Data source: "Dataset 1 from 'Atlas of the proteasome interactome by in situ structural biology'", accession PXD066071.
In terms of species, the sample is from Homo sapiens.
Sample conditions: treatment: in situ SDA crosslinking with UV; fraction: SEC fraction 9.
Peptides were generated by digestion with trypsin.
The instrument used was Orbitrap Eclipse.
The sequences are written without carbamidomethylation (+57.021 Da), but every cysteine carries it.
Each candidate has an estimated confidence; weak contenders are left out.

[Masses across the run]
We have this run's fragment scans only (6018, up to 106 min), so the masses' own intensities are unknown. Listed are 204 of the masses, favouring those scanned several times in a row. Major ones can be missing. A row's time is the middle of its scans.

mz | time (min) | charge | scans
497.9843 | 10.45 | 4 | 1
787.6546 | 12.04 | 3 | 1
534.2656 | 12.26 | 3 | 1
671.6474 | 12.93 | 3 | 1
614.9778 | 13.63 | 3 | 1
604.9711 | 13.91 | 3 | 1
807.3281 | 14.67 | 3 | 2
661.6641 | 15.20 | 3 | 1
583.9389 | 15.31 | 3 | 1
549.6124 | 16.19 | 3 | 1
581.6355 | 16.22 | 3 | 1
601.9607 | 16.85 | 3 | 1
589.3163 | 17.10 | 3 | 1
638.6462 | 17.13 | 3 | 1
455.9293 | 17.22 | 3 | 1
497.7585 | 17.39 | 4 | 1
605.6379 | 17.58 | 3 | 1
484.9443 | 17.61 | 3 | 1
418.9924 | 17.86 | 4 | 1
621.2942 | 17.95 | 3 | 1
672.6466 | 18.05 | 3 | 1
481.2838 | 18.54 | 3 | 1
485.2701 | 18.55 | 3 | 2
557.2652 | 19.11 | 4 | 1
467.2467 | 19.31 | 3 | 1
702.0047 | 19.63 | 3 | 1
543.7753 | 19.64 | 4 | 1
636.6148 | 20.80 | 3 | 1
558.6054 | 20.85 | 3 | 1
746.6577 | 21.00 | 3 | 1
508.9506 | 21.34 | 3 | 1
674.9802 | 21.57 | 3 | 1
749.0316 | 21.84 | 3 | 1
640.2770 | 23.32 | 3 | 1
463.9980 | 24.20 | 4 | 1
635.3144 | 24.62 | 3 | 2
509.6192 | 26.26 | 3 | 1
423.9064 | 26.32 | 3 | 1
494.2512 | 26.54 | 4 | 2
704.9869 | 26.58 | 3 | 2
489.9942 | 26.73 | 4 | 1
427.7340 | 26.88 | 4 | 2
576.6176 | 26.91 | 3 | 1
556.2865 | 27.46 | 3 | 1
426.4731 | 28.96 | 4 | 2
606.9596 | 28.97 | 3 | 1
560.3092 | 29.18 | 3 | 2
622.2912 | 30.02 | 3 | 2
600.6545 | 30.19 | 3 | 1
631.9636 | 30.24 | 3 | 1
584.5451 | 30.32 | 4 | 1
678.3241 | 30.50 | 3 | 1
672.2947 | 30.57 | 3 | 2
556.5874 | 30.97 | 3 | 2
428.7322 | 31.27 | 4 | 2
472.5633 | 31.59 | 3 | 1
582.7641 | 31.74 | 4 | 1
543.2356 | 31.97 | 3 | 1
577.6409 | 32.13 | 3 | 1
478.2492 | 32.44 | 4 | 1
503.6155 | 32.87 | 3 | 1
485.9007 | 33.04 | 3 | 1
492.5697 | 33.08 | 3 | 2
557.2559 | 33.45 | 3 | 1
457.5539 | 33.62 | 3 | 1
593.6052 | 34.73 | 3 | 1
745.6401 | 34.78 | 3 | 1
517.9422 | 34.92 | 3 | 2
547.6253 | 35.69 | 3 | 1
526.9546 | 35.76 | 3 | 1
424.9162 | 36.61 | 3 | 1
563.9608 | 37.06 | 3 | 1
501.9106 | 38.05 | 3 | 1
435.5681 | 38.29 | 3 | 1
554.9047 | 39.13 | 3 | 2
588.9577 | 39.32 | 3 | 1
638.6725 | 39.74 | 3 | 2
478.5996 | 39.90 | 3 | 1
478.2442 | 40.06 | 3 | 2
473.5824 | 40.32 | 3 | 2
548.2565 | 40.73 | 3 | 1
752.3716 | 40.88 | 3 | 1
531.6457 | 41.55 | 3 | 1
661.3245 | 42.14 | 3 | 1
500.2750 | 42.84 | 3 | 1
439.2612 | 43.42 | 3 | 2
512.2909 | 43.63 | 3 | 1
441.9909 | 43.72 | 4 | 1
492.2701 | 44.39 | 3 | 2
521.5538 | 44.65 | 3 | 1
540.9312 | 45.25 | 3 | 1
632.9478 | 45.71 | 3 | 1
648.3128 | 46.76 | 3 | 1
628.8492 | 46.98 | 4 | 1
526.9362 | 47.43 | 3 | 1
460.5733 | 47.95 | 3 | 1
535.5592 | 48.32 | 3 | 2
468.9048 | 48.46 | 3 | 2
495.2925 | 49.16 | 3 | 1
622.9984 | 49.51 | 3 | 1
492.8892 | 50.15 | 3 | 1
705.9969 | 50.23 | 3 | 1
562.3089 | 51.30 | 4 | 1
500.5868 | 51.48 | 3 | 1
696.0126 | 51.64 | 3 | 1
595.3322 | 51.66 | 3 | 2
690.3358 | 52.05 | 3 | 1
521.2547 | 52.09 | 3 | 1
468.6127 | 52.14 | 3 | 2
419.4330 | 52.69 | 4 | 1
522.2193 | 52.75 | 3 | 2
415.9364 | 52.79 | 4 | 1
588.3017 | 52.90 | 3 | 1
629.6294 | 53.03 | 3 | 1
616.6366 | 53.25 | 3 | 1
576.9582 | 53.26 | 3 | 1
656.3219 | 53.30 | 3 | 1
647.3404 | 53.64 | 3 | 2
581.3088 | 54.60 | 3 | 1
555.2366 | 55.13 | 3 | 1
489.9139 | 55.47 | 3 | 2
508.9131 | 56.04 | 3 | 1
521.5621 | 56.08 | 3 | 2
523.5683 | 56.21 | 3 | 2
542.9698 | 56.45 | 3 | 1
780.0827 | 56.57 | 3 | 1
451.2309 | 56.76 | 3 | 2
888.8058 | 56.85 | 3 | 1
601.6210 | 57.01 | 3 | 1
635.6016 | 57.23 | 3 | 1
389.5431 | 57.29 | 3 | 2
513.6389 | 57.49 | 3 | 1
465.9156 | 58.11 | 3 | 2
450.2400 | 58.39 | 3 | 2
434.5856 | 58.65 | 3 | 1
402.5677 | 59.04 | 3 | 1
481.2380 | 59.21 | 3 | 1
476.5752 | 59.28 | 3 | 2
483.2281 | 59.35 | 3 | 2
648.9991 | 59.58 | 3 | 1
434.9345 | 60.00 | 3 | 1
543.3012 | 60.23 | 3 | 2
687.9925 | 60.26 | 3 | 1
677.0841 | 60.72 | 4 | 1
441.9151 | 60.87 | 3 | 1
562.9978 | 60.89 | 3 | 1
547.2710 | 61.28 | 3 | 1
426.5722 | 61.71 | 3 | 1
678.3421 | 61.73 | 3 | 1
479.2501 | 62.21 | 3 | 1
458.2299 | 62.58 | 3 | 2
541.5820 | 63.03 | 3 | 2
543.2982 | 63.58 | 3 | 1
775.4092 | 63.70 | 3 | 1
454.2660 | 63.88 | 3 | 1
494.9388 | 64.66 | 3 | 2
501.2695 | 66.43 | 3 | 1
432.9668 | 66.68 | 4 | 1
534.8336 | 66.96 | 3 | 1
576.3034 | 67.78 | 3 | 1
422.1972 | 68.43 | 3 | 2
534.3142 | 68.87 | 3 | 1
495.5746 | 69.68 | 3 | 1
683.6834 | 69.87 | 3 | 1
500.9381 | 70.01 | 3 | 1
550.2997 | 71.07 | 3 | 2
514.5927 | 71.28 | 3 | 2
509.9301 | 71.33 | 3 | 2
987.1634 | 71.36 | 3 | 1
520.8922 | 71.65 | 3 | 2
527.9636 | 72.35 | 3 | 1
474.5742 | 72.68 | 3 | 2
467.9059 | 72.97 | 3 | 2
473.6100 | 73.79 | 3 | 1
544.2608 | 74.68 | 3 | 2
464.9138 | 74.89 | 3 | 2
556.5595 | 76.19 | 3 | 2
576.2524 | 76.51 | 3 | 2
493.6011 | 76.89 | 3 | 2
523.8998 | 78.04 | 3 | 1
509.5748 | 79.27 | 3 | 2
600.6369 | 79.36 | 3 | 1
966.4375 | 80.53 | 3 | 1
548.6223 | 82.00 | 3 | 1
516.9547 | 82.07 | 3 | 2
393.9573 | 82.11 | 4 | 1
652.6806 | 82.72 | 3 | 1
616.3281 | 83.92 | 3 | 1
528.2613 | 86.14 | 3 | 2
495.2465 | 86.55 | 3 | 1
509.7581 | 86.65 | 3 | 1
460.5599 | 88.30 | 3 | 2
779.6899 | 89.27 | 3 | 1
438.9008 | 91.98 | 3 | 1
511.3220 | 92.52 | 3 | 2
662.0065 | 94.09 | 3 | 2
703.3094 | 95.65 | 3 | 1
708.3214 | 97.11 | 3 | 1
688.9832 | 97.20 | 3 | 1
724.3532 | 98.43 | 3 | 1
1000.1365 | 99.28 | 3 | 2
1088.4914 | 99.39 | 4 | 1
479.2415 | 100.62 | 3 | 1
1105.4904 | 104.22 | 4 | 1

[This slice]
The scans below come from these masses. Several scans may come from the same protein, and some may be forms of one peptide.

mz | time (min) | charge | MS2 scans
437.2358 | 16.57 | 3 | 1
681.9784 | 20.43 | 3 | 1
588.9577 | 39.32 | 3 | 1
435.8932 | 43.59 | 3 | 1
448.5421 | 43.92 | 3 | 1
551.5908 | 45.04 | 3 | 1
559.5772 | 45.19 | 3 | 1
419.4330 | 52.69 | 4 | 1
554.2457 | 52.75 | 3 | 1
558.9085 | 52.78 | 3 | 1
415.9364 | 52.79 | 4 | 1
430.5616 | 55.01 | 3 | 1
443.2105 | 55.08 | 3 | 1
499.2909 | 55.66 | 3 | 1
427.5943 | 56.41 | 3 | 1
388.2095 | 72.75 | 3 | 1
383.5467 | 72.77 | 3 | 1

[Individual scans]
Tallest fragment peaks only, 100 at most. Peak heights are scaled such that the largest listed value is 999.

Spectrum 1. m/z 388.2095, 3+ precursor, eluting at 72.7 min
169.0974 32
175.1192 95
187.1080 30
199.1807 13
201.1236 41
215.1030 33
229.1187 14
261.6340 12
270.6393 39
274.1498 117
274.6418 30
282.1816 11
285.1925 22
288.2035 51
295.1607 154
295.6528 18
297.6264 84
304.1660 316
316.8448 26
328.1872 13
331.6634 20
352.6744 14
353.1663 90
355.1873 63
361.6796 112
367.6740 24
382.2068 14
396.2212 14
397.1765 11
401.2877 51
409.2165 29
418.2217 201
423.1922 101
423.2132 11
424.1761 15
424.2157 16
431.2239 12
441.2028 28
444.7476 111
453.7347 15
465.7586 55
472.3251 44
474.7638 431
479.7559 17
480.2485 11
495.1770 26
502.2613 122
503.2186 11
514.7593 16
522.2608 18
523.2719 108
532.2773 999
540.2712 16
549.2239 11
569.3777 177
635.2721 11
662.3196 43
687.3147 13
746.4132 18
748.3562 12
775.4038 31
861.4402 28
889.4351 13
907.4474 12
Peak labels: {"169.0974": "PA internal", "175.1192": "y1", "187.1080": "a2", "201.1236": "DI-CO internal", "215.1030": "b2", "229.1187": "DI internal", "282.1816": "PAL internal", "285.1925": "y5^2+", "288.2035": "y2", "316.8448": "y8^3+", "328.1872": "b3", "352.6744": "y6-H2O^2+", "353.1663": "y6-NH3^2+", "355.1873": "y9^3+", "361.6796": "y6^2+", "382.2068": "p-H2O^3+", "401.2877": "y3", "409.2165": "y7-H2O^2+", "418.2217": "y7^2+", "465.7586": "y8-H2O^2+", "472.3251": "y4", "474.7638": "y8^2+", "495.1770": "DILD(ca) internal", "523.2719": "y9-H2O^2+", "532.2773": "y9^2+", "569.3777": "y5"}
Proposed sequence: VDILDPALLR + a calcium ion in place of two protons (+37.947 Da) (site open)
Conf.: 90%
Protein: 26S proteasome regulatory subunit 6A (PSMC3, P17980)

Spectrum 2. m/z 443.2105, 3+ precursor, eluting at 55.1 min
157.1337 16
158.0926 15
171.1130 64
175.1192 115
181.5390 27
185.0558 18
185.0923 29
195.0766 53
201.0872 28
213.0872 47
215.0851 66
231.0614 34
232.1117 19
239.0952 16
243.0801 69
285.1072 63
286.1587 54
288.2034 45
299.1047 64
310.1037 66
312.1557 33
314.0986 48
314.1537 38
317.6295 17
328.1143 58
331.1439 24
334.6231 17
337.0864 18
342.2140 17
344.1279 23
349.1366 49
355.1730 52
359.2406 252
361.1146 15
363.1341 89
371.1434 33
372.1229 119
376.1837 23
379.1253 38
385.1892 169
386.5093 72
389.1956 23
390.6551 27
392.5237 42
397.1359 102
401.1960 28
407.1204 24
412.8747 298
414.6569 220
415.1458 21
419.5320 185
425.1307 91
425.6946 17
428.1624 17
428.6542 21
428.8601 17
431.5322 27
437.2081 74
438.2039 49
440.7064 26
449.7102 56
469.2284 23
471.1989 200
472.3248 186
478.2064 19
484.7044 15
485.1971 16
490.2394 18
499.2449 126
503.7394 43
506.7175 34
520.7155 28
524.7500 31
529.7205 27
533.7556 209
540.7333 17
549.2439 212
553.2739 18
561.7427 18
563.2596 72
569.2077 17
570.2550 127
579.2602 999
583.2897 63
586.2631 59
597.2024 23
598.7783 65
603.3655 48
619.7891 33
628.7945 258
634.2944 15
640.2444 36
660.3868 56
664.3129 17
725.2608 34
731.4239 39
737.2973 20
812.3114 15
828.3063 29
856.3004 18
Peak labels: {"158.0926": "y1-NH3", "171.1130": "b2", "175.1192": "y1", "288.2034": "y2", "331.1439": "b3", "342.2140": "y3-NH3", "359.2406": "y3", "386.5093": "y10^3+", "419.5320": "y11^3+", "437.2081": "p-H2O^3+", "440.7064": "y8-H2O^2+", "449.7102": "y8^2+", "472.3248": "y4", "490.2394": "y9-H2O^2+", "499.2449": "y9^2+", "569.2077": "a5", "570.2550": "y10-H2O^2+", "579.2602": "y10^2+", "597.2024": "b5", "603.3655": "y5", "619.7891": "y11-H2O^2+", "628.7945": "y11^2+", "660.3868": "y6", "664.3129": "p^2+", "725.2608": "b7", "731.4239": "y7", "828.3063": "a8", "856.3004": "b8"}
Proposed sequence: AVCVEAGMIALR + a calcium ion in place of two protons (+37.947 Da) (site open)
Conf.: 90%
Protein: 26S proteasome regulatory subunit 6A (PSMC3, P17980)

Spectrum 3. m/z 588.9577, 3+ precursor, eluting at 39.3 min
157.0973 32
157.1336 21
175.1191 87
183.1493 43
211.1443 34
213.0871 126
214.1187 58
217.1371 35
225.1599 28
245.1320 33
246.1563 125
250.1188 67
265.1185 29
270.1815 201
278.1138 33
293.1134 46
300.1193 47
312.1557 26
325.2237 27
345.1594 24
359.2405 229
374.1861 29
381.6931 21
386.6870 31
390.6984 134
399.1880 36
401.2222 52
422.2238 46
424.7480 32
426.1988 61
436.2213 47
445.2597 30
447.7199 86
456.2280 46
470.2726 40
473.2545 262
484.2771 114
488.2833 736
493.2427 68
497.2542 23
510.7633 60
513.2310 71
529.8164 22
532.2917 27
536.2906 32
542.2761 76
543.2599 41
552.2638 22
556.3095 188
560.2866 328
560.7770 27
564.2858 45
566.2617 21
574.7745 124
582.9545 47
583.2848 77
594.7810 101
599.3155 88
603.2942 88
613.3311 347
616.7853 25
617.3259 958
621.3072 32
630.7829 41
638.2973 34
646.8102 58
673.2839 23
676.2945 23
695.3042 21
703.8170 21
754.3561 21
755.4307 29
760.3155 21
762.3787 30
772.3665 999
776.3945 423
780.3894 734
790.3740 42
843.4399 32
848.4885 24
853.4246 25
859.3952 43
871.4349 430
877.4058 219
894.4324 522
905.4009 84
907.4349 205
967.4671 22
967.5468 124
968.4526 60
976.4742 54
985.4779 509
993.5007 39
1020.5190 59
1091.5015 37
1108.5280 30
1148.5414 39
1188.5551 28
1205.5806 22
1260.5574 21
Peak labels: {"175.1191": "y1", "213.0871": "PD internal", "214.1187": "NV internal", "246.1563": "y2", "250.1188": "NY-CO internal", "265.1185": "YE-CO internal", "278.1138": "NY internal", "293.1134": "YE internal", "300.1193": "SPD internal", "312.1557": "PDV internal", "345.1594": "MNV internal", "359.2405": "y3", "374.1861": "b3", "381.6931": "y6-H2O^2+", "386.6870": "b7^2+", "390.6984": "y6^2+", "399.1880": "VSPD internal", "426.1988": "PDVN internal", "436.2213": "b8^2+", "445.2597": "a4", "447.7199": "y7^2+", "456.2280": "b4-NH3", "470.2726": "y4-H2O", "473.2545": "b4", "488.2833": "y4", "493.2427": "b9^2+", "497.2542": "y8^2+", "532.2917": "a5", "542.2761": "b5-H2O", "543.2599": "b5-NH3", "560.2866": "b5", "566.2617": "b10-NH3^2+", "574.7745": "b10^2+", "582.9545": "p-H2O^3+", "583.2848": "p-NH3^3+", "594.7810": "y10-NH3^2+", "599.3155": "y5-H2O", "603.2942": "y10^2+", "617.3259": "y5", "630.7829": "b11-NH3^2+", "638.2973": "y11-NH3^2+", "646.8102": "y11^2+", "695.3042": "b12-NH3^2+", "703.8170": "b12^2+", "754.3561": "b7-H2O", "762.3787": "y6-H2O", "772.3665": "b7", "780.3894": "y6", "843.4399": "a8", "853.4246": "b8-H2O", "871.4349": "b8", "877.4058": "y7-NH3", "894.4324": "y7", "967.4671": "b9-H2O", "968.4526": "b9-NH3", "976.4742": "y8-NH3", "985.4779": "b9", "993.5007": "y8", "1091.5015": "y9-NH3", "1108.5280": "y9", "1148.5414": "b10", "1188.5551": "y10-NH3", "1205.5806": "y10", "1260.5574": "b11-NH3"}
Proposed sequence: KMNVSPDVNYEELAR
Conf.: 99%
Protein: 26S proteasome regulatory subunit 6A (PSMC3, P17980)

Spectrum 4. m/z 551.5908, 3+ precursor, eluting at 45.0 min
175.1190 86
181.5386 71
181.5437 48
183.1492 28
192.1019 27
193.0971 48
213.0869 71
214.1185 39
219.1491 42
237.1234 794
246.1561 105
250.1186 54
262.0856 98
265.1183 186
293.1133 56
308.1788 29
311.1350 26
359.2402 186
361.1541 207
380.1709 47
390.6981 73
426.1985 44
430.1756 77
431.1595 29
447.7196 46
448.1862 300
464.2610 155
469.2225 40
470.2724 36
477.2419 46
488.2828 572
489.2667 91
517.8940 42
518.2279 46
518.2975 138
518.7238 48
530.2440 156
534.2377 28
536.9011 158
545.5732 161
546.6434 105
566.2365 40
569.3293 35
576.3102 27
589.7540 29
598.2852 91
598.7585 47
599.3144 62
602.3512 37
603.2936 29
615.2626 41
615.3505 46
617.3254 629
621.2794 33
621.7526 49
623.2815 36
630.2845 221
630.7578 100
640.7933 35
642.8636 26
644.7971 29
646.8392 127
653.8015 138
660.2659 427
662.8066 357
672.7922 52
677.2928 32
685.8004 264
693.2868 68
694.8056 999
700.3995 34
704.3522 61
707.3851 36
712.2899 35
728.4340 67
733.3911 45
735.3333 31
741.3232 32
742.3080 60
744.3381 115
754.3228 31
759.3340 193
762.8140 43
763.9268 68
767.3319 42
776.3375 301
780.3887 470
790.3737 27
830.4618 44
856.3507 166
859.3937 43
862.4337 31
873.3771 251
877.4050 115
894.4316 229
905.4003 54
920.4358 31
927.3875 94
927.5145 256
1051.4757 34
Against scan 3, the neutral mass is about 112.10 Da lighter. The peaks in common include that scan's y3, y4, y5, y6, y6^2+, y7, y7^2+ and y10^2+. Moved by the same mass: scan 3's b3 to 262.0856 (b2 here), b4 to 361.1541 (b3 here), b5 to 448.1862 (b4 here), b7 to 660.2659 (b6 here), b8 to 759.3340 (b7 here).
Peak labels: {"175.1190": "y1", "246.1561": "y2", "262.0856": "b2", "359.2402": "y3", "361.1541": "b3", "390.6981": "y6^2+", "426.1985": "PDVN internal", "430.1756": "b4-H2O", "431.1595": "b4-NH3", "447.7196": "y7^2+", "448.1862": "b4", "470.2724": "y4-H2O", "488.2828": "y4", "599.3144": "y5-H2O", "603.2936": "y10^2+", "617.3254": "y5", "660.2659": "b6", "741.3232": "b7-H2O", "742.3080": "b7-NH3", "759.3340": "b7", "780.3887": "y6", "856.3507": "b8-NH3", "873.3771": "b8", "877.4050": "y7-NH3", "894.4316": "y7"}
Proposed sequence: M(ox)NVSPDVNYEELAR
Conf.: 99%
Protein: 26S proteasome regulatory subunit 6A (PSMC3, P17980)

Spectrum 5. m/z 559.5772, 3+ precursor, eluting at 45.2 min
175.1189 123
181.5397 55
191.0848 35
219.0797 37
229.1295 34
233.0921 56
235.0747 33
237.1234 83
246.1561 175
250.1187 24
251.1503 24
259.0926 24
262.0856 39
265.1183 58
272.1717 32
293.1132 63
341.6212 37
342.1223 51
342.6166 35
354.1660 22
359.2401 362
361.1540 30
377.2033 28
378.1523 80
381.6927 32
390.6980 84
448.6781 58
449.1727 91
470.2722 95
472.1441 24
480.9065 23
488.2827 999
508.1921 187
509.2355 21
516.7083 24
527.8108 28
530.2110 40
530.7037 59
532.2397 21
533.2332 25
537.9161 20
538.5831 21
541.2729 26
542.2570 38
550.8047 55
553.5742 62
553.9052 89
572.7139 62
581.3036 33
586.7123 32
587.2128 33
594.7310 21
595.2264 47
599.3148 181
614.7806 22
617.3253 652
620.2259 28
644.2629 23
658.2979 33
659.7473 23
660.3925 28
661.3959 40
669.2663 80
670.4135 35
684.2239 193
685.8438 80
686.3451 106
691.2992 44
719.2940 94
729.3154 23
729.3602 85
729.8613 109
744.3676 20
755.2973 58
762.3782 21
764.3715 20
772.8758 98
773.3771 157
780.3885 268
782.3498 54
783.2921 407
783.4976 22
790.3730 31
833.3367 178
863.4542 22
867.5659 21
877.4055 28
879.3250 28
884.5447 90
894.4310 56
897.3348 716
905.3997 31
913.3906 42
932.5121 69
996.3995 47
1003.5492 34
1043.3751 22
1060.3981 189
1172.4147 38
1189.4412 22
Compared with scan 4, the neutral mass is about 23.96 Da heavier. Shared peaks include that scan's y1, y2, y3, y4, y5, y6, y6^2+ and y7. Moved by the same mass: that scan's b6 to 684.2239, b7 to 783.2921, b8 to 897.3348.
Peak labels: {"175.1189": "y1", "229.1295": "y2-NH3", "246.1561": "y2", "259.0926": "EE internal", "262.0856": "b2", "265.1183": "YE-CO internal", "293.1132": "YE internal", "359.2401": "y3", "361.1540": "b3", "381.6927": "y6-H2O^2+", "390.6980": "y6^2+", "470.2722": "y4-H2O", "488.2827": "y4", "553.5742": "p-H2O^3+", "553.9052": "p-NH3^3+", "599.3148": "y5-H2O", "617.3253": "y5", "620.2259": "b6-CH4SO", "684.2239": "b6", "719.2940": "b7-CH4SO", "755.2973": "a7", "762.3782": "y6-H2O", "780.3885": "y6", "783.2921": "b7", "833.3367": "b8-CH4SO", "877.4055": "y7-NH3", "879.3250": "b8-H2O", "894.4310": "y7", "897.3348": "b8", "996.3995": "b9-CH4SO", "1043.3751": "b9-NH3", "1060.3981": "b9", "1172.4147": "b10-NH3", "1189.4412": "b10"}
Proposed sequence: M(ox)NVSPDVNYEELAR with an aluminium ion in place of three protons (+23.958 Da); the site is not settled
Conf.: 90%
Protein: 26S proteasome regulatory subunit 6A (PSMC3, P17980)

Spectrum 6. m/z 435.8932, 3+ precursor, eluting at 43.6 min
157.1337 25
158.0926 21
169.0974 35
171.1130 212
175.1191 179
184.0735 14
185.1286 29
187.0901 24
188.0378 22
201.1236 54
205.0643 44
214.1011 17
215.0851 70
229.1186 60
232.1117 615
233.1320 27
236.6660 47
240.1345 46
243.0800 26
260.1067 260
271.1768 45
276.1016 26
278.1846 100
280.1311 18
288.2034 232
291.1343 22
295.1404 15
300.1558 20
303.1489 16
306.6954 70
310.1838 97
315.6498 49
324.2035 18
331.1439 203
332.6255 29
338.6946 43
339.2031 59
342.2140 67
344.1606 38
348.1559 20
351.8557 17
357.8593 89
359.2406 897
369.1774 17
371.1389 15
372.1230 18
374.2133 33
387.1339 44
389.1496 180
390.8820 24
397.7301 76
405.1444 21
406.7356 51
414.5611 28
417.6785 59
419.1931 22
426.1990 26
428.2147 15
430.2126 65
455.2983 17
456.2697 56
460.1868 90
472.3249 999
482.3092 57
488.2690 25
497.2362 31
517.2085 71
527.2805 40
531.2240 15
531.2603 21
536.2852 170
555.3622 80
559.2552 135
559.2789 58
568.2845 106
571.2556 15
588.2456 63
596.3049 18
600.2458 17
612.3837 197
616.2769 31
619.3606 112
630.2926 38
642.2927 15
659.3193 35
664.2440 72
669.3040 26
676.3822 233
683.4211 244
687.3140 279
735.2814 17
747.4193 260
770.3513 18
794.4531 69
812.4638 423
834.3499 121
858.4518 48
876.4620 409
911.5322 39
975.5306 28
Compared with scan 2, the neutral mass is about 21.95 Da lighter. Shared peaks include that scan's b2, b3, y1, y2, y3 and y4. Shifted by that mass, divided by the ion's charge: scan 2's b8 to 834.3499, y9^2+ to 488.2690, y10^2+ to 568.2845.
Peak labels: {"157.1337": "IA-CO internal", "158.0926": "y1-NH3", "171.1130": "b2", "175.1191": "y1", "185.1286": "IA internal", "201.1236": "VE-CO internal", "205.0643": "GM(ox) internal", "229.1186": "VE internal", "232.1117": "VC-CO internal", "236.6660": "y4^2+", "260.1067": "VC internal", "271.1768": "y2-NH3", "276.1016": "AGM(ox) internal", "278.1846": "y5-CH4SO^2+", "288.2034": "y2", "300.1558": "VEA internal", "303.1489": "a3", "306.6954": "y6-CH4SO^2+", "310.1838": "y5^2+", "331.1439": "b3", "338.6946": "y6^2+", "342.2140": "y3-NH3", "359.2406": "y3", "371.1389": "CVE-H2O internal", "374.2133": "y7^2+", "389.1496": "CVE internal", "405.1444": "EAGM(ox) internal", "414.5611": "p-CH4SO^3+", "430.2126": "b4", "455.2983": "y4-NH3", "456.2697": "y9-CH4SO^2+", "460.1868": "CVEA internal", "472.3249": "y4", "488.2690": "y9^2+", "531.2603": "a5", "536.2852": "y10-CH4SO^2+", "555.3622": "y5-CH4SO", "559.2552": "b5", "559.2789": "y10-H2O^2+", "568.2845": "y10^2+", "612.3837": "y6-CH4SO", "619.3606": "y5", "630.2926": "b6", "659.3193": "a7", "669.3040": "b7-H2O", "676.3822": "y6", "683.4211": "y7-CH4SO", "687.3140": "b7", "747.4193": "y7", "770.3513": "b8-CH4SO", "812.4638": "y8-CH4SO", "834.3499": "b8", "858.4518": "y8-H2O", "876.4620": "y8", "911.5322": "y9-CH4SO", "975.5306": "y9"}
Proposed sequence: AVCVEAGM(ox)IALR
Conf.: 99%
Protein: 26S proteasome regulatory subunit 6A (PSMC3, P17980)

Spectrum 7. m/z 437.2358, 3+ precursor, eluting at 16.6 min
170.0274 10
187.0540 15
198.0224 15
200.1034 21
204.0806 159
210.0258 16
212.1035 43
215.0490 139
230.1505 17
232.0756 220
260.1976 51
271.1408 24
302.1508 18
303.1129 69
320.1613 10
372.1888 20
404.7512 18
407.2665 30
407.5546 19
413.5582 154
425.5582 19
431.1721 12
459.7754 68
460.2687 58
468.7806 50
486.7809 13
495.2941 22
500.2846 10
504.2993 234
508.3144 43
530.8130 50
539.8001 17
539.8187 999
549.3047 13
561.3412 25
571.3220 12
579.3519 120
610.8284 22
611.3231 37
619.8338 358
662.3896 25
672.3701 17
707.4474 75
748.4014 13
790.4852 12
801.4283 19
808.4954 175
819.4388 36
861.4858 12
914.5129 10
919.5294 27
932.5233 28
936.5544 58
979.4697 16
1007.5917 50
Peak labels: {"200.1034": "AQ internal", "204.0806": "a2", "230.1505": "TK internal", "232.0756": "b2", "260.1976": "y2", "271.1408": "AAQ internal", "302.1508": "ATF-H2O internal", "303.1129": "b3", "320.1613": "ATF internal", "372.1888": "AAQT internal", "404.7512": "y7^2+", "407.2665": "y3", "413.5582": "y11^3+", "431.1721": "CAAQ internal", "459.7754": "y8-H2O^2+", "460.2687": "y8-NH3^2+", "468.7806": "y8^2+", "495.2941": "y9-H2O^2+", "504.2993": "y9^2+", "508.3144": "y4", "530.8130": "y10-H2O^2+", "539.8187": "y10^2+", "561.3412": "y5-H2O", "579.3519": "y5", "610.8284": "y11-H2O^2+", "611.3231": "y11-NH3^2+", "619.8338": "y11^2+", "707.4474": "y6", "790.4852": "y7-H2O", "808.4954": "y7", "919.5294": "y8-NH3", "936.5544": "y8", "1007.5917": "y9"}
Proposed sequence: ACAAQTKATFLK
Conf.: 99%
Protein: 26S proteasome regulatory subunit 6A (PSMC3, P17980)

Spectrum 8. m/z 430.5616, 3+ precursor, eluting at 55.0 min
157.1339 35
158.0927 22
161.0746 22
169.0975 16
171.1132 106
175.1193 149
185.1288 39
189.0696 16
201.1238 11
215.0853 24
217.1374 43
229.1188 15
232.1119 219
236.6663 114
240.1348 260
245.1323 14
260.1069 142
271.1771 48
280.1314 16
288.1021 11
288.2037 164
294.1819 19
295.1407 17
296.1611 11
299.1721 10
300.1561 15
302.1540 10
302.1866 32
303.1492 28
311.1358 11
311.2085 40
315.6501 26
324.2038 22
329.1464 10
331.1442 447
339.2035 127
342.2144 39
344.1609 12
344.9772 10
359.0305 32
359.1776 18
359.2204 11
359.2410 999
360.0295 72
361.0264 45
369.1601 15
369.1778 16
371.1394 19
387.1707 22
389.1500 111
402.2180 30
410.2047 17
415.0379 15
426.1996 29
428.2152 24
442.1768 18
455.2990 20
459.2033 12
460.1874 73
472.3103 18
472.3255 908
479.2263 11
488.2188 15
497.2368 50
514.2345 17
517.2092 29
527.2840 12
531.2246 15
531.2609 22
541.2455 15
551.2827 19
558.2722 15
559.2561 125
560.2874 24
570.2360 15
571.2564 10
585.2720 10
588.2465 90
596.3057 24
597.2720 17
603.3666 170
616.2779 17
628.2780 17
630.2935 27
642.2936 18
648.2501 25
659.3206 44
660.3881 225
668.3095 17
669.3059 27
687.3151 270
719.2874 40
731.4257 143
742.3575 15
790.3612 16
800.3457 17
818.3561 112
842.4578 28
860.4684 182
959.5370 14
Against scan 6, this peptide measures about 15.99 Da lighter. Recurring here: that scan's b5, b6, b7, y1, y2, y3, y4 and y4^2+. Moved by the same mass, divided by the ion's charge: that scan's b8 to 818.3561, y5 to 603.3666, y5^2+ to 302.1866, y6 to 660.3881, y7 to 731.4257.
Peak labels: {"157.1339": "IA-CO internal", "158.0927": "y1-NH3", "161.0746": "GM-CO internal", "171.1132": "b2", "175.1193": "y1", "185.1288": "IA internal", "189.0696": "GM internal", "201.1238": "VE-CO internal", "217.1374": "MI-CO internal", "229.1188": "VE internal", "232.1119": "VC-CO internal", "236.6663": "y4^2+", "245.1323": "MI internal", "260.1069": "VC internal", "271.1771": "y2-NH3", "288.2037": "y2", "300.1561": "VEA internal", "302.1540": "GMI internal", "302.1866": "y5^2+", "303.1492": "a3", "331.1442": "b3", "342.2144": "y3-NH3", "359.1776": "VCV internal", "359.2410": "y3", "371.1394": "CVE-H2O internal", "389.1500": "CVE internal", "455.2990": "y4-NH3", "460.1874": "CVEA internal", "472.3255": "y4", "488.2188": "VCVE internal", "531.2609": "a5", "541.2455": "b5-H2O", "551.2827": "y10-H2O^2+", "559.2561": "b5", "560.2874": "y10^2+", "603.3666": "y5", "630.2935": "b6", "659.3206": "a7", "660.3881": "y6", "669.3059": "b7-H2O", "687.3151": "b7", "731.4257": "y7", "790.3612": "a8", "800.3457": "b8-H2O", "818.3561": "b8", "842.4578": "y8-H2O", "860.4684": "y8", "959.5370": "y9"}
Proposed sequence: AVCVEAGMIALR
Conf.: 99%
Protein: 26S proteasome regulatory subunit 6A (PSMC3, P17980)

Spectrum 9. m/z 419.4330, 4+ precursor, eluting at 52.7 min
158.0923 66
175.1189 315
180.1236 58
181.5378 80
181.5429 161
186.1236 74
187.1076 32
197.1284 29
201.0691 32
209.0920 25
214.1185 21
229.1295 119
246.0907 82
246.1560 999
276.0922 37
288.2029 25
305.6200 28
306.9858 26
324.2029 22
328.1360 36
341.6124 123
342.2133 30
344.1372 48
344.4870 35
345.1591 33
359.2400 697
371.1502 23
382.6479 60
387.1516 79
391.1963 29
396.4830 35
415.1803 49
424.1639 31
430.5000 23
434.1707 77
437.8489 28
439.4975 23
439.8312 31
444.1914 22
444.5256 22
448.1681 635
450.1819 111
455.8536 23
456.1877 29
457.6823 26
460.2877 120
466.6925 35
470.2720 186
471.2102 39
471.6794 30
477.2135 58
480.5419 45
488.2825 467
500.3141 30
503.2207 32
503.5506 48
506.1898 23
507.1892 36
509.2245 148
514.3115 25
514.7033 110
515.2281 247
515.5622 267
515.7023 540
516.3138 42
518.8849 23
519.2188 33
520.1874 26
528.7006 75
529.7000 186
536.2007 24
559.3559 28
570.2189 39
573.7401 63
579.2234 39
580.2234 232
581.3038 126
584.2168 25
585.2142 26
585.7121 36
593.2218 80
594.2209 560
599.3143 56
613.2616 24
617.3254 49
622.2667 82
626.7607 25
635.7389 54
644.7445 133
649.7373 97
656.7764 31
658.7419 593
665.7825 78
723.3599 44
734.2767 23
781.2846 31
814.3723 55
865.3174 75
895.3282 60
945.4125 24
Compared with scan 4, the neutral mass is about 21.95 Da heavier. The peaks in common include that scan's y1, y2, y3, y4 and y5. Shifted by that mass: that scan's b7 to 781.2846, b8 to 895.3282.
Peak labels: {"158.0923": "y1-NH3", "175.1189": "y1", "180.1236": "y3^2+", "229.1295": "y2-NH3", "246.0907": "b2", "246.1560": "y2", "328.1360": "b3-NH3", "342.2133": "y3-NH3", "345.1591": "b3", "359.2400": "y3", "415.1803": "p-NH3^4+", "470.2720": "y4-H2O", "488.2825": "y4", "536.2007": "NYEE internal", "573.7401": "y9^2+", "599.3143": "y5-H2O", "613.2616": "y10-H2O^2+", "617.3254": "y5", "622.2667": "y10^2+", "656.7764": "y11-H2O^2+", "665.7825": "y11^2+", "781.2846": "b7", "895.3282": "b8"}
Proposed sequence: MNVSPDVNYEELAR + a calcium ion in place of two protons (+37.947 Da) (site open)
Conf.: 90%
Protein: 26S proteasome regulatory subunit 6A (PSMC3, P17980)

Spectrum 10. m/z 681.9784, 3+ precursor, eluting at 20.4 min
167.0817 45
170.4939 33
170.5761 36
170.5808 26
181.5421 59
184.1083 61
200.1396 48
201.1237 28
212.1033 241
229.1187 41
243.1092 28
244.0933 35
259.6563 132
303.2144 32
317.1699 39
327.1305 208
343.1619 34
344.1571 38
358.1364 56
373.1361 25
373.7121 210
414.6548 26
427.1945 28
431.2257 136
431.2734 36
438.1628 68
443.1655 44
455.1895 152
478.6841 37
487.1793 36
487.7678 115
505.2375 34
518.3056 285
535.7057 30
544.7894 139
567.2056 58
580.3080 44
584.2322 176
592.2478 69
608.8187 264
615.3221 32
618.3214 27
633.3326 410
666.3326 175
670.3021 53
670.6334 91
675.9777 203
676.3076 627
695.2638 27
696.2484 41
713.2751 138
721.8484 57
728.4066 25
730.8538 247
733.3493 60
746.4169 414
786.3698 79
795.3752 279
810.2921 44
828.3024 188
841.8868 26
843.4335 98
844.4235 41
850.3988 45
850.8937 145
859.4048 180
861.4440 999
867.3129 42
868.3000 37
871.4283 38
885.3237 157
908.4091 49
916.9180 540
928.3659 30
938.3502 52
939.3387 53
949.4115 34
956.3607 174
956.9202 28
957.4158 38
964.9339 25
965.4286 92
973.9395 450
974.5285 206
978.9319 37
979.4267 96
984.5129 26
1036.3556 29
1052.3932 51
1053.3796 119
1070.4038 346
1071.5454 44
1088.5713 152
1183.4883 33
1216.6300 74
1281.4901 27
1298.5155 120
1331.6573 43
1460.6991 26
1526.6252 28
Peak labels: {"184.1083": "a2", "201.1237": "ID-CO internal", "212.1033": "b2", "229.1187": "ID internal", "243.1092": "GAN internal", "244.0933": "DQ internal", "259.6563": "y4^2+", "303.2144": "y2", "317.1699": "y5^2+", "327.1305": "b3", "343.1619": "NID internal", "358.1364": "NDQ internal", "373.1361": "DQE internal", "373.7121": "y6^2+", "427.1945": "a4", "431.2257": "y7^2+", "431.2734": "y3", "438.1628": "b4-NH3", "455.1895": "b4", "487.1793": "NDQE internal", "487.7678": "y8^2+", "518.3056": "y4", "544.7894": "y9^2+", "567.2056": "b5-NH3", "580.3080": "y10^2+", "584.2322": "b5", "608.8187": "y11^2+", "615.3221": "y5-H2O", "633.3326": "y5", "666.3326": "y12^2+", "675.9777": "p-H2O^3+", "676.3076": "p-NH3^3+", "695.2638": "b6-H2O", "696.2484": "b6-NH3", "713.2751": "b6", "721.8484": "y13-H2O^2+", "728.4066": "y6-H2O", "730.8538": "y13^2+", "746.4169": "y6", "786.3698": "y14-H2O^2+", "795.3752": "y14^2+", "810.2921": "b7-H2O", "828.3024": "b7", "843.4335": "y7-H2O", "844.4235": "y7-NH3", "850.3988": "y15-H2O^2+", "850.8937": "y15-NH3^2+", "859.4048": "y15^2+", "861.4440": "y7", "867.3129": "b8-H2O", "868.3000": "b8-NH3", "885.3237": "b8", "908.4091": "y16-NH3^2+", "916.9180": "y16^2+", "928.3659": "a9", "938.3502": "b9-H2O", "939.3387": "b9-NH3", "949.4115": "b17^2+", "956.3607": "b9", "964.9339": "y17-H2O^2+", "965.4286": "y17-NH3^2+", "973.9395": "y17^2+", "974.5285": "y8", "1052.3932": "b10-H2O", "1053.3796": "b10-NH3", "1070.4038": "b10", "1071.5454": "y9-NH3", "1088.5713": "y9", "1183.4883": "b11", "1216.6300": "y11", "1281.4901": "b12-NH3", "1298.5155": "b12", "1331.6573": "y12", "1460.6991": "y13", "1526.6252": "b14"}
Proposed sequence: PNDQEEDGANIDLDSQRK
Conf.: 99%
Protein: 26S proteasome regulatory subunit 6A (PSMC3, P17980)

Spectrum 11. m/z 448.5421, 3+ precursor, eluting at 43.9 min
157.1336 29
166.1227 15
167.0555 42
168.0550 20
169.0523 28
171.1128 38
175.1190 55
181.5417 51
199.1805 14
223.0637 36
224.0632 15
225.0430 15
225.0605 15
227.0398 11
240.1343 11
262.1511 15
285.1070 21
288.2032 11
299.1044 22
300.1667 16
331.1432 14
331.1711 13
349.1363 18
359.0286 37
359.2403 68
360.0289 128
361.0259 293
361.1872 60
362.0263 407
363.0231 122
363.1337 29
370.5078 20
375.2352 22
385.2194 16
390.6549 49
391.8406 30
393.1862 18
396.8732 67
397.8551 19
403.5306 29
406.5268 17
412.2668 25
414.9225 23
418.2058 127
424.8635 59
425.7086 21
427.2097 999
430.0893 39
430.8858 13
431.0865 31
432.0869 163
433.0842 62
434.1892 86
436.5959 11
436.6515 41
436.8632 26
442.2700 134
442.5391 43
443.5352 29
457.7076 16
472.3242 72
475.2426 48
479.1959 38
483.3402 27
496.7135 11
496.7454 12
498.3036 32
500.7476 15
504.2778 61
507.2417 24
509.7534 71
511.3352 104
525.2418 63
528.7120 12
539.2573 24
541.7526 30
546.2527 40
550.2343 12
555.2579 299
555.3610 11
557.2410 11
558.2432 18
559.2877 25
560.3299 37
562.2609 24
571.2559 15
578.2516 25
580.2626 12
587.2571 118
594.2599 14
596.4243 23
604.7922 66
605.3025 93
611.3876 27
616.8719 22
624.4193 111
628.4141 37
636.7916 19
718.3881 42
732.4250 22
Peak labels: {"171.1128": "b2", "175.1190": "y1", "288.2032": "y2", "331.1432": "b3", "359.2403": "y3", "391.8406": "y10^3+", "424.8635": "y11^3+", "425.7086": "y8-CH4SO^2+", "427.2097": "p-CH4SO^3+", "442.5391": "p-H2O^3+", "457.7076": "y8^2+", "472.3242": "y4", "475.2426": "y9-CH4SO^2+", "507.2417": "y9^2+", "555.2579": "y10-CH4SO^2+", "555.3610": "y5-CH4SO", "578.2516": "y10-H2O^2+", "587.2571": "y10^2+", "604.7922": "y11-CH4SO^2+", "636.7916": "y11^2+"}
Proposed sequence: AVCVEAGM(ox)IALR plus a calcium ion in place of two protons (+37.947 Da), site not determined
Conf.: 40%
Protein: 26S proteasome regulatory subunit 6A (PSMC3, P17980), if the peptide is right

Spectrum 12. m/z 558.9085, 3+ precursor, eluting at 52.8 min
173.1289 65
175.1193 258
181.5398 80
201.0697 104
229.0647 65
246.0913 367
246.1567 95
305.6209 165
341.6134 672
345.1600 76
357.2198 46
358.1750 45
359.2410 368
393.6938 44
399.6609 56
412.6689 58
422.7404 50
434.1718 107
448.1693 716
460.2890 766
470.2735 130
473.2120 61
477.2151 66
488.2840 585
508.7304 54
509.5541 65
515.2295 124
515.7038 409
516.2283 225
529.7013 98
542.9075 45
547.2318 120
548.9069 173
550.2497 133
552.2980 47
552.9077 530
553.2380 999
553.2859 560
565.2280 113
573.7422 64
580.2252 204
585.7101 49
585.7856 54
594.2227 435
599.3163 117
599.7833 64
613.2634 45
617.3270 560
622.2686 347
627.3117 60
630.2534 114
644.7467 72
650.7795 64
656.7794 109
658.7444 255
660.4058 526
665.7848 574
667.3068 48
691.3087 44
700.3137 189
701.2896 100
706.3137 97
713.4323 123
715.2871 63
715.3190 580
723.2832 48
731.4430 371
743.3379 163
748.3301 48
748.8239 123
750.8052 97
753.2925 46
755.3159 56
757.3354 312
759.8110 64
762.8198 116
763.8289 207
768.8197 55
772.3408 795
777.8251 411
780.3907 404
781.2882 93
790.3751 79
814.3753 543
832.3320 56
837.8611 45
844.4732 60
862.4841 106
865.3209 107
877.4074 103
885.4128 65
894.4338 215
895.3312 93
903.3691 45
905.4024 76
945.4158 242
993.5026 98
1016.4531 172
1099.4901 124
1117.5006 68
Same neutral mass as scan 9, in a different charge state and at about the same time. Recurring here: scan 9's y1, y2, y3, y4, y5, y9^2+, y10^2+ and y11^2+.
Peak labels: {"175.1193": "y1", "229.0647": "b2-NH3", "246.0913": "b2", "246.1567": "y2", "345.1600": "b3", "359.2410": "y3", "470.2735": "y4-H2O", "477.2151": "y12^3+", "488.2840": "y4", "515.2295": "y13^3+", "552.9077": "p-H2O^3+", "553.2380": "p-NH3^3+", "565.2280": "y9-NH3^2+", "573.7422": "y9^2+", "599.3163": "y5-H2O", "613.2634": "y10-H2O^2+", "617.3270": "y5", "622.2686": "y10^2+", "656.7794": "y11-H2O^2+", "665.7848": "y11^2+", "706.3137": "y12-H2O^2+", "715.3190": "y12^2+", "753.2925": "a7", "763.8289": "y13-NH3^2+", "772.3408": "y13^2+", "780.3907": "y6", "781.2882": "b7", "837.8611": "p^2+", "877.4074": "y7-NH3", "894.4338": "y7", "895.3312": "b8", "993.5026": "y8"}
Proposed sequence: MNVSPDVNYEELAR and a calcium ion in place of two protons (+37.947 Da), position not fixed by the fragments
Conf.: 90%
Protein: 26S proteasome regulatory subunit 6A (PSMC3, P17980)

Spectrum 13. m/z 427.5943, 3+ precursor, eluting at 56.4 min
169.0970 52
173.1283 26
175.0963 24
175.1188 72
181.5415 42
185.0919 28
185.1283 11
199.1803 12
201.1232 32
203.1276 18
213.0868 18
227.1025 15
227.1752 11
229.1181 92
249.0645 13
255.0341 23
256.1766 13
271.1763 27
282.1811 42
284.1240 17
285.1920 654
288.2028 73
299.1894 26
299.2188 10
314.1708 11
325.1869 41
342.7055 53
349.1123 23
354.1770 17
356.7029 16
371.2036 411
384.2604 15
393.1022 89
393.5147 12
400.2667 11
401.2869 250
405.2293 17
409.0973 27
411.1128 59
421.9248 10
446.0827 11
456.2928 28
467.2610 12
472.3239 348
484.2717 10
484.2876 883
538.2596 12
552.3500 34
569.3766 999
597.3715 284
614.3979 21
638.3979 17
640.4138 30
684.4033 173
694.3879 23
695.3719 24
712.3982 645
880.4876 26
Against scan 1, the neutral mass is about 118.15 Da heavier. The peaks in common include scan 1's y1, y2, y3, y4, y5 and y5^2+.
Peak labels: {"169.0970": "PA internal", "175.1188": "y1", "185.0919": "DP-CO internal", "185.1283": "AL internal", "199.1803": "IL-CO internal", "201.1232": "DI-CO internal", "213.0868": "DP internal", "227.1752": "IL internal", "229.1181": "DI internal", "256.1766": "b2", "271.1763": "y2-NH3", "282.1811": "PAL internal", "284.1240": "DPA internal", "285.1920": "y5^2+", "288.2028": "y2", "299.1894": "b5^2+", "342.7055": "y6^2+", "354.1770": "b3-NH3", "356.7029": "b6^2+", "371.2036": "b3", "384.2604": "y3-NH3", "401.2869": "y3", "405.2293": "b7^2+", "456.2928": "a4", "467.2610": "b4-NH3", "472.3239": "y4", "484.2876": "b4", "552.3500": "y5-NH3", "569.3766": "y5", "597.3715": "b5", "684.4033": "y6", "694.3879": "b6-H2O", "695.3719": "b6-NH3", "712.3982": "b6", "880.4876": "b8"}
Proposed sequence: RVDILDPALLR
Conf.: 99%
Protein: 26S proteasome regulatory subunit 6A (PSMC3, P17980)

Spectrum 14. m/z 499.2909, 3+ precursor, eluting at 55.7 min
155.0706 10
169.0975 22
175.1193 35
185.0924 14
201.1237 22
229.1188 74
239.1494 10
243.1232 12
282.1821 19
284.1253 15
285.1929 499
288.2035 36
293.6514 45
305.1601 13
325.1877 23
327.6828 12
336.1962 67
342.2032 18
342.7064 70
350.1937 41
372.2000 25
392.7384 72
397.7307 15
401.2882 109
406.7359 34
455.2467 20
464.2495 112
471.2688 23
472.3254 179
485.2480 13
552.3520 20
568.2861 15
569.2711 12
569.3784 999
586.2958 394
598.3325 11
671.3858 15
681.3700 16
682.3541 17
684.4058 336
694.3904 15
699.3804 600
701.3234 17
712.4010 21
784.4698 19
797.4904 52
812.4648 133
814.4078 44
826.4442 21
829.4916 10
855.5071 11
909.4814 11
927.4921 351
Against scan 13, this peptide measures about 215.09 Da heavier. The peaks in common include that scan's y1, y2, y3, y4, y5, y5^2+, y6 and y6^2+. Shifted by that mass, divided by the ion's charge: scan 13's b2 to 471.2688 (b4 here), b3 to 586.2958 (b5 here), b4 to 699.3804 (b6 here), b5 to 812.4648 (b7 here), b5^2+ to 406.7359 (b7^2+ here).
Peak labels: {"169.0975": "PA internal", "175.1193": "y1", "201.1237": "DI-CO internal", "229.1188": "DI internal", "282.1821": "PAL internal", "284.1253": "DPA internal", "285.1929": "y5^2+", "288.2035": "y2", "293.6514": "b5^2+", "342.2032": "DIL internal", "342.7064": "y6^2+", "350.1937": "b6^2+", "372.2000": "b3", "397.7307": "b7-H2O^2+", "401.2882": "y3", "406.7359": "b7^2+", "455.2467": "b8-H2O^2+", "464.2495": "b8^2+", "471.2688": "b4", "472.3254": "y4", "485.2480": "NRVD internal", "552.3520": "y5-NH3", "568.2861": "b5-H2O", "569.2711": "b5-NH3", "569.3784": "y5", "586.2958": "b5", "671.3858": "a6", "681.3700": "b6-H2O", "682.3541": "b6-NH3", "684.4058": "y6", "699.3804": "b6", "784.4698": "a7", "797.4904": "y7", "812.4648": "b7", "909.4814": "b8-H2O", "927.4921": "b8"}
Proposed sequence: TNRVDILDPALLR
Conf.: 99%
Protein: 26S proteasome regulatory subunit 6A (PSMC3, P17980)

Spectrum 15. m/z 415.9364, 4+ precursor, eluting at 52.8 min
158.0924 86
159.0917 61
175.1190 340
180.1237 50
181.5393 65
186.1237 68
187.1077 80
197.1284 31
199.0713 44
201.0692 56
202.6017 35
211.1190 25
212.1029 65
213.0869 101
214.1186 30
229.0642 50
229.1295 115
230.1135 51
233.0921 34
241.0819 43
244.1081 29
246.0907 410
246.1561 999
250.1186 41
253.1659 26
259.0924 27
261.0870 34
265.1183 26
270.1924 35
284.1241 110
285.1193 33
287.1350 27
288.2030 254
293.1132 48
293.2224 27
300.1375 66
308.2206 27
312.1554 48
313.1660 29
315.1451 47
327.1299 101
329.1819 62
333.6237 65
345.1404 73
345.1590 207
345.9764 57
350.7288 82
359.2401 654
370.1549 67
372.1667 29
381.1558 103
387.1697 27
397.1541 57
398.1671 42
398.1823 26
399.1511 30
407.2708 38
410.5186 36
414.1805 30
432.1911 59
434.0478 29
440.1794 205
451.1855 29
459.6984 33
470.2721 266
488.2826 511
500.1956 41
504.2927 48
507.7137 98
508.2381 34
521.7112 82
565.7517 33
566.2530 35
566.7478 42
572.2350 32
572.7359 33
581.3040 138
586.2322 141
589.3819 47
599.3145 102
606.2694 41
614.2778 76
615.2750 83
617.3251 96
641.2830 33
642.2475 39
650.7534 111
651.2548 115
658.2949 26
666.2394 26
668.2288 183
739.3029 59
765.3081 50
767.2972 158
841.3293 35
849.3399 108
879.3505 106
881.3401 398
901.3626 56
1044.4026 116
Against scan 5, this peptide measures about 15.99 Da lighter. Shared peaks include that scan's y1, y2, y3, y4 and y5. Moved by the same mass: that scan's b2 to 246.0907, b3 to 345.1590, b6 to 668.2288, b7 to 767.2972, b8 to 881.3401.
Peak labels: {"158.0924": "y1-NH3", "175.1190": "y1", "180.1237": "y3^2+", "186.1237": "NV-CO internal", "187.1077": "VS internal", "214.1186": "NV internal", "229.0642": "b2-NH3", "229.1295": "y2-NH3", "241.0819": "EE-H2O internal", "246.0907": "b2", "246.1561": "y2", "259.0924": "EE internal", "265.1183": "YE-CO internal", "293.1132": "YE internal", "345.1590": "b3", "359.2401": "y3", "414.1805": "b4-H2O", "432.1911": "b4", "470.2721": "y4-H2O", "488.2826": "y4", "566.7478": "y9^2+", "599.3145": "y5-H2O", "606.2694": "y10-H2O^2+", "615.2750": "y10^2+", "617.3251": "y5", "668.2288": "b6", "739.3029": "a7", "767.2972": "b7", "881.3401": "b8", "1044.4026": "b9"}
Proposed sequence: MNVSPDVNYEELAR with an aluminium ion in place of three protons (+23.958 Da); the site is not settled
Conf.: 90%
Protein: 26S proteasome regulatory subunit 6A (PSMC3, P17980)

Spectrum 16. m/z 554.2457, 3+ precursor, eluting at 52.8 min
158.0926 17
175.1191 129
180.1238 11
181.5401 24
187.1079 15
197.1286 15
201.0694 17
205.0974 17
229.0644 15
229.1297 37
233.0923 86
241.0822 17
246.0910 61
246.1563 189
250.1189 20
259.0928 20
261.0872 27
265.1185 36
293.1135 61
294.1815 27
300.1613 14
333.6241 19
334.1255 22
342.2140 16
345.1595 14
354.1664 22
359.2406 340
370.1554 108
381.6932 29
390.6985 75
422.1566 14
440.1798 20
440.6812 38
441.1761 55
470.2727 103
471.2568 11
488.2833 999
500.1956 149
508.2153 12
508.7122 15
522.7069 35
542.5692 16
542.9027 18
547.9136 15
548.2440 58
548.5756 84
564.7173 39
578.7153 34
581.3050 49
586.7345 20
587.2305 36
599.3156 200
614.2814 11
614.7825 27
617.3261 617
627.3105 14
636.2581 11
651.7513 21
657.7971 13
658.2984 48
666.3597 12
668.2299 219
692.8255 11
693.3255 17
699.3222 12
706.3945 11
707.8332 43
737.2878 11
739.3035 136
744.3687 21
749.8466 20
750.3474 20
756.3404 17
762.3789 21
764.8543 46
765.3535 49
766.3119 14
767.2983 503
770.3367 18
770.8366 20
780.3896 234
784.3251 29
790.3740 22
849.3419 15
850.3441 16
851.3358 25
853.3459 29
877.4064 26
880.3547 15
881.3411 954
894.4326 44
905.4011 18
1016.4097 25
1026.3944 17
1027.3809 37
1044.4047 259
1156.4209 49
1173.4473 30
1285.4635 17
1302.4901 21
Same neutral mass as scan 15, at another charge and at about the same time. Recurring here: that scan's b8, b9, y1, y2, y3, y3^2+, y4 and y5.
Peak labels: {"158.0926": "y1-NH3", "175.1191": "y1", "180.1238": "y3^2+", "187.1079": "VS internal", "229.0644": "b2-NH3", "229.1297": "y2-NH3", "241.0822": "EE-H2O internal", "246.0910": "b2", "246.1563": "y2", "259.0928": "EE internal", "265.1185": "YE-CO internal", "293.1135": "YE internal", "300.1613": "y5-H2O^2+", "342.2140": "y3-NH3", "345.1595": "b3", "359.2406": "y3", "381.6932": "y6-H2O^2+", "390.6985": "y6^2+", "422.1566": "YEE internal", "470.2727": "y4-H2O", "471.2568": "y4-NH3", "488.2833": "y4", "548.2440": "p-H2O^3+", "548.5756": "p-NH3^3+", "599.3156": "y5-H2O", "617.3261": "y5", "668.2299": "b6", "699.3222": "y12-H2O^2+", "739.3035": "a7", "756.3404": "y13-H2O^2+", "762.3789": "y6-H2O", "767.2983": "b7", "780.3896": "y6", "853.3459": "a8", "877.4064": "y7-NH3", "881.3411": "b8", "894.4326": "y7", "1016.4097": "a9", "1026.3944": "b9-H2O", "1027.3809": "b9-NH3", "1044.4047": "b9", "1156.4209": "b10-NH3", "1173.4473": "b10", "1285.4635": "b11-NH3", "1302.4901": "b11"}
Proposed sequence: MNVSPDVNYEELAR, carrying an aluminium ion in place of three protons (+23.958 Da) at an undetermined site
Conf.: 90%
Protein: 26S proteasome regulatory subunit 6A (PSMC3, P17980)

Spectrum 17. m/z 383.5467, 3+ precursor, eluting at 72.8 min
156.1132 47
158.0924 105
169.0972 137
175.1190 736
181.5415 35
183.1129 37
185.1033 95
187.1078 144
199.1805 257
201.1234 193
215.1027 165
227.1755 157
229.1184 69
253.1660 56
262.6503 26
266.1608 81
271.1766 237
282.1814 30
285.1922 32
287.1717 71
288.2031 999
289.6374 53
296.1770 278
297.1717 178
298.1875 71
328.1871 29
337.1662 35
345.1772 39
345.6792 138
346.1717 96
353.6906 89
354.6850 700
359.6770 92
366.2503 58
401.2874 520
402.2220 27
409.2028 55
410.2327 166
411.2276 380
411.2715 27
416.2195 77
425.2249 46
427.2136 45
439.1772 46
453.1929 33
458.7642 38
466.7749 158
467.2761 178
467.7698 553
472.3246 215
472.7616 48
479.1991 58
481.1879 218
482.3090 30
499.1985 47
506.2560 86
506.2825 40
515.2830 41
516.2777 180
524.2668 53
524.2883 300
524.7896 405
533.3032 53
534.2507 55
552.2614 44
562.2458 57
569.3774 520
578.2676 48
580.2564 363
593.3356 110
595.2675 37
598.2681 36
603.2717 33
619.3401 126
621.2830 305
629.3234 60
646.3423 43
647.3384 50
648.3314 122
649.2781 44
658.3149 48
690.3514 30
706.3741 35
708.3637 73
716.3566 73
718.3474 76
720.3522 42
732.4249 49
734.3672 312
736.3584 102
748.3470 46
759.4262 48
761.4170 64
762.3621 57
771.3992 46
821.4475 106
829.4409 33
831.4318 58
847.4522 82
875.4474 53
Compared with scan 1, this peptide measures about 13.99 Da lighter. The peaks in common include scan 1's b2, b3, y1, y2, y3, y4, y5 and y5^2+. Moved by the same mass, divided by the ion's charge: that scan's y6^2+ to 354.6850, y7^2+ to 411.2276, y8^2+ to 467.7698.
Peak labels: {"158.0924": "y1-NH3", "169.0972": "PA internal", "175.1190": "y1", "187.1078": "a2", "199.1805": "IL-CO internal", "201.1234": "DI-CO internal", "215.1027": "b2", "227.1755": "IL internal", "229.1184": "DI internal", "271.1766": "y2-NH3", "282.1814": "PAL internal", "285.1922": "y5^2+", "288.2031": "y2", "328.1871": "b3", "345.6792": "y6-H2O^2+", "346.1717": "y6-NH3^2+", "354.6850": "y6^2+", "401.2874": "y3", "402.2220": "y7-H2O^2+", "411.2276": "y7^2+", "458.7642": "y8-H2O^2+", "467.7698": "y8^2+", "472.3246": "y4", "481.1879": "DILD(al) internal", "516.2777": "y9-H2O^2+", "552.2614": "a5", "562.2458": "b5-H2O", "569.3774": "y5", "580.2564": "b5", "690.3514": "y6-H2O", "708.3637": "y6", "720.3522": "a7", "748.3470": "b7", "821.4475": "y7"}
Proposed sequence: VDILDPALLR with an aluminium ion in place of three protons (+23.958 Da) (unlocalised)
Conf.: 90%
Protein: 26S proteasome regulatory subunit 6A (PSMC3, P17980)

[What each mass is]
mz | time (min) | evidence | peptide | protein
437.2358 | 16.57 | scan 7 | ACAAQTKATFLK | PSMC3
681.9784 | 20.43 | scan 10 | PNDQEEDGANIDLDSQRK | PSMC3
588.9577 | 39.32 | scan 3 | KMNVSPDVNYEELAR | PSMC3
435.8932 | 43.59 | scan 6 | AVCVEAGM(ox)IALR | PSMC3
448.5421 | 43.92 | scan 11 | AVCVEAGM(ox)IALR plus a calcium ion in place of two protons (+37.947 Da), site not determined (only a guess) | PSMC3, if the peptide is right
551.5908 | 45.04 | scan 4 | M(ox)NVSPDVNYEELAR | PSMC3
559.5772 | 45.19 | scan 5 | M(ox)NVSPDVNYEELAR with an aluminium ion in place of three protons (+23.958 Da) (unlocalised) | PSMC3
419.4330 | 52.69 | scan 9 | MNVSPDVNYEELAR + a calcium ion in place of two protons (+37.947 Da) (site open) | PSMC3
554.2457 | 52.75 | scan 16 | MNVSPDVNYEELAR + an aluminium ion in place of three protons (+23.958 Da) (site open) | PSMC3
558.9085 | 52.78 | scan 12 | MNVSPDVNYEELAR, carrying a calcium ion in place of two protons (+37.947 Da) at an undetermined site | PSMC3
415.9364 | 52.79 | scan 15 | MNVSPDVNYEELAR + an aluminium ion in place of three protons (+23.958 Da) (site open) | PSMC3
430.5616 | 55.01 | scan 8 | AVCVEAGMIALR | PSMC3
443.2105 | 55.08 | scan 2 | AVCVEAGMIALR with a calcium ion in place of two protons (+37.947 Da); the site is not settled | PSMC3
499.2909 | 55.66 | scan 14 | TNRVDILDPALLR | PSMC3
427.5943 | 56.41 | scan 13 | RVDILDPALLR | PSMC3
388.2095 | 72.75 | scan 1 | VDILDPALLR with a calcium ion in place of two protons (+37.947 Da) (unlocalised) | PSMC3
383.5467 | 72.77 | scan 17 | VDILDPALLR with an aluminium ion in place of three protons (+23.958 Da); the site is not settled | PSMC3

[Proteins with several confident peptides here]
- Scans 1, 2, 3, 4, 5, 6, 7, 8, 9, 10, 12, 13, 14, 15, 16 and 17: 8 peptides of 26S proteasome regulatory subunit 6A (PSMC3, P17980). These scans cover residues 101-118, 239-250, 332-344, 372-386 and 398-409 of its 439 residues. Scan 11 may belong here too.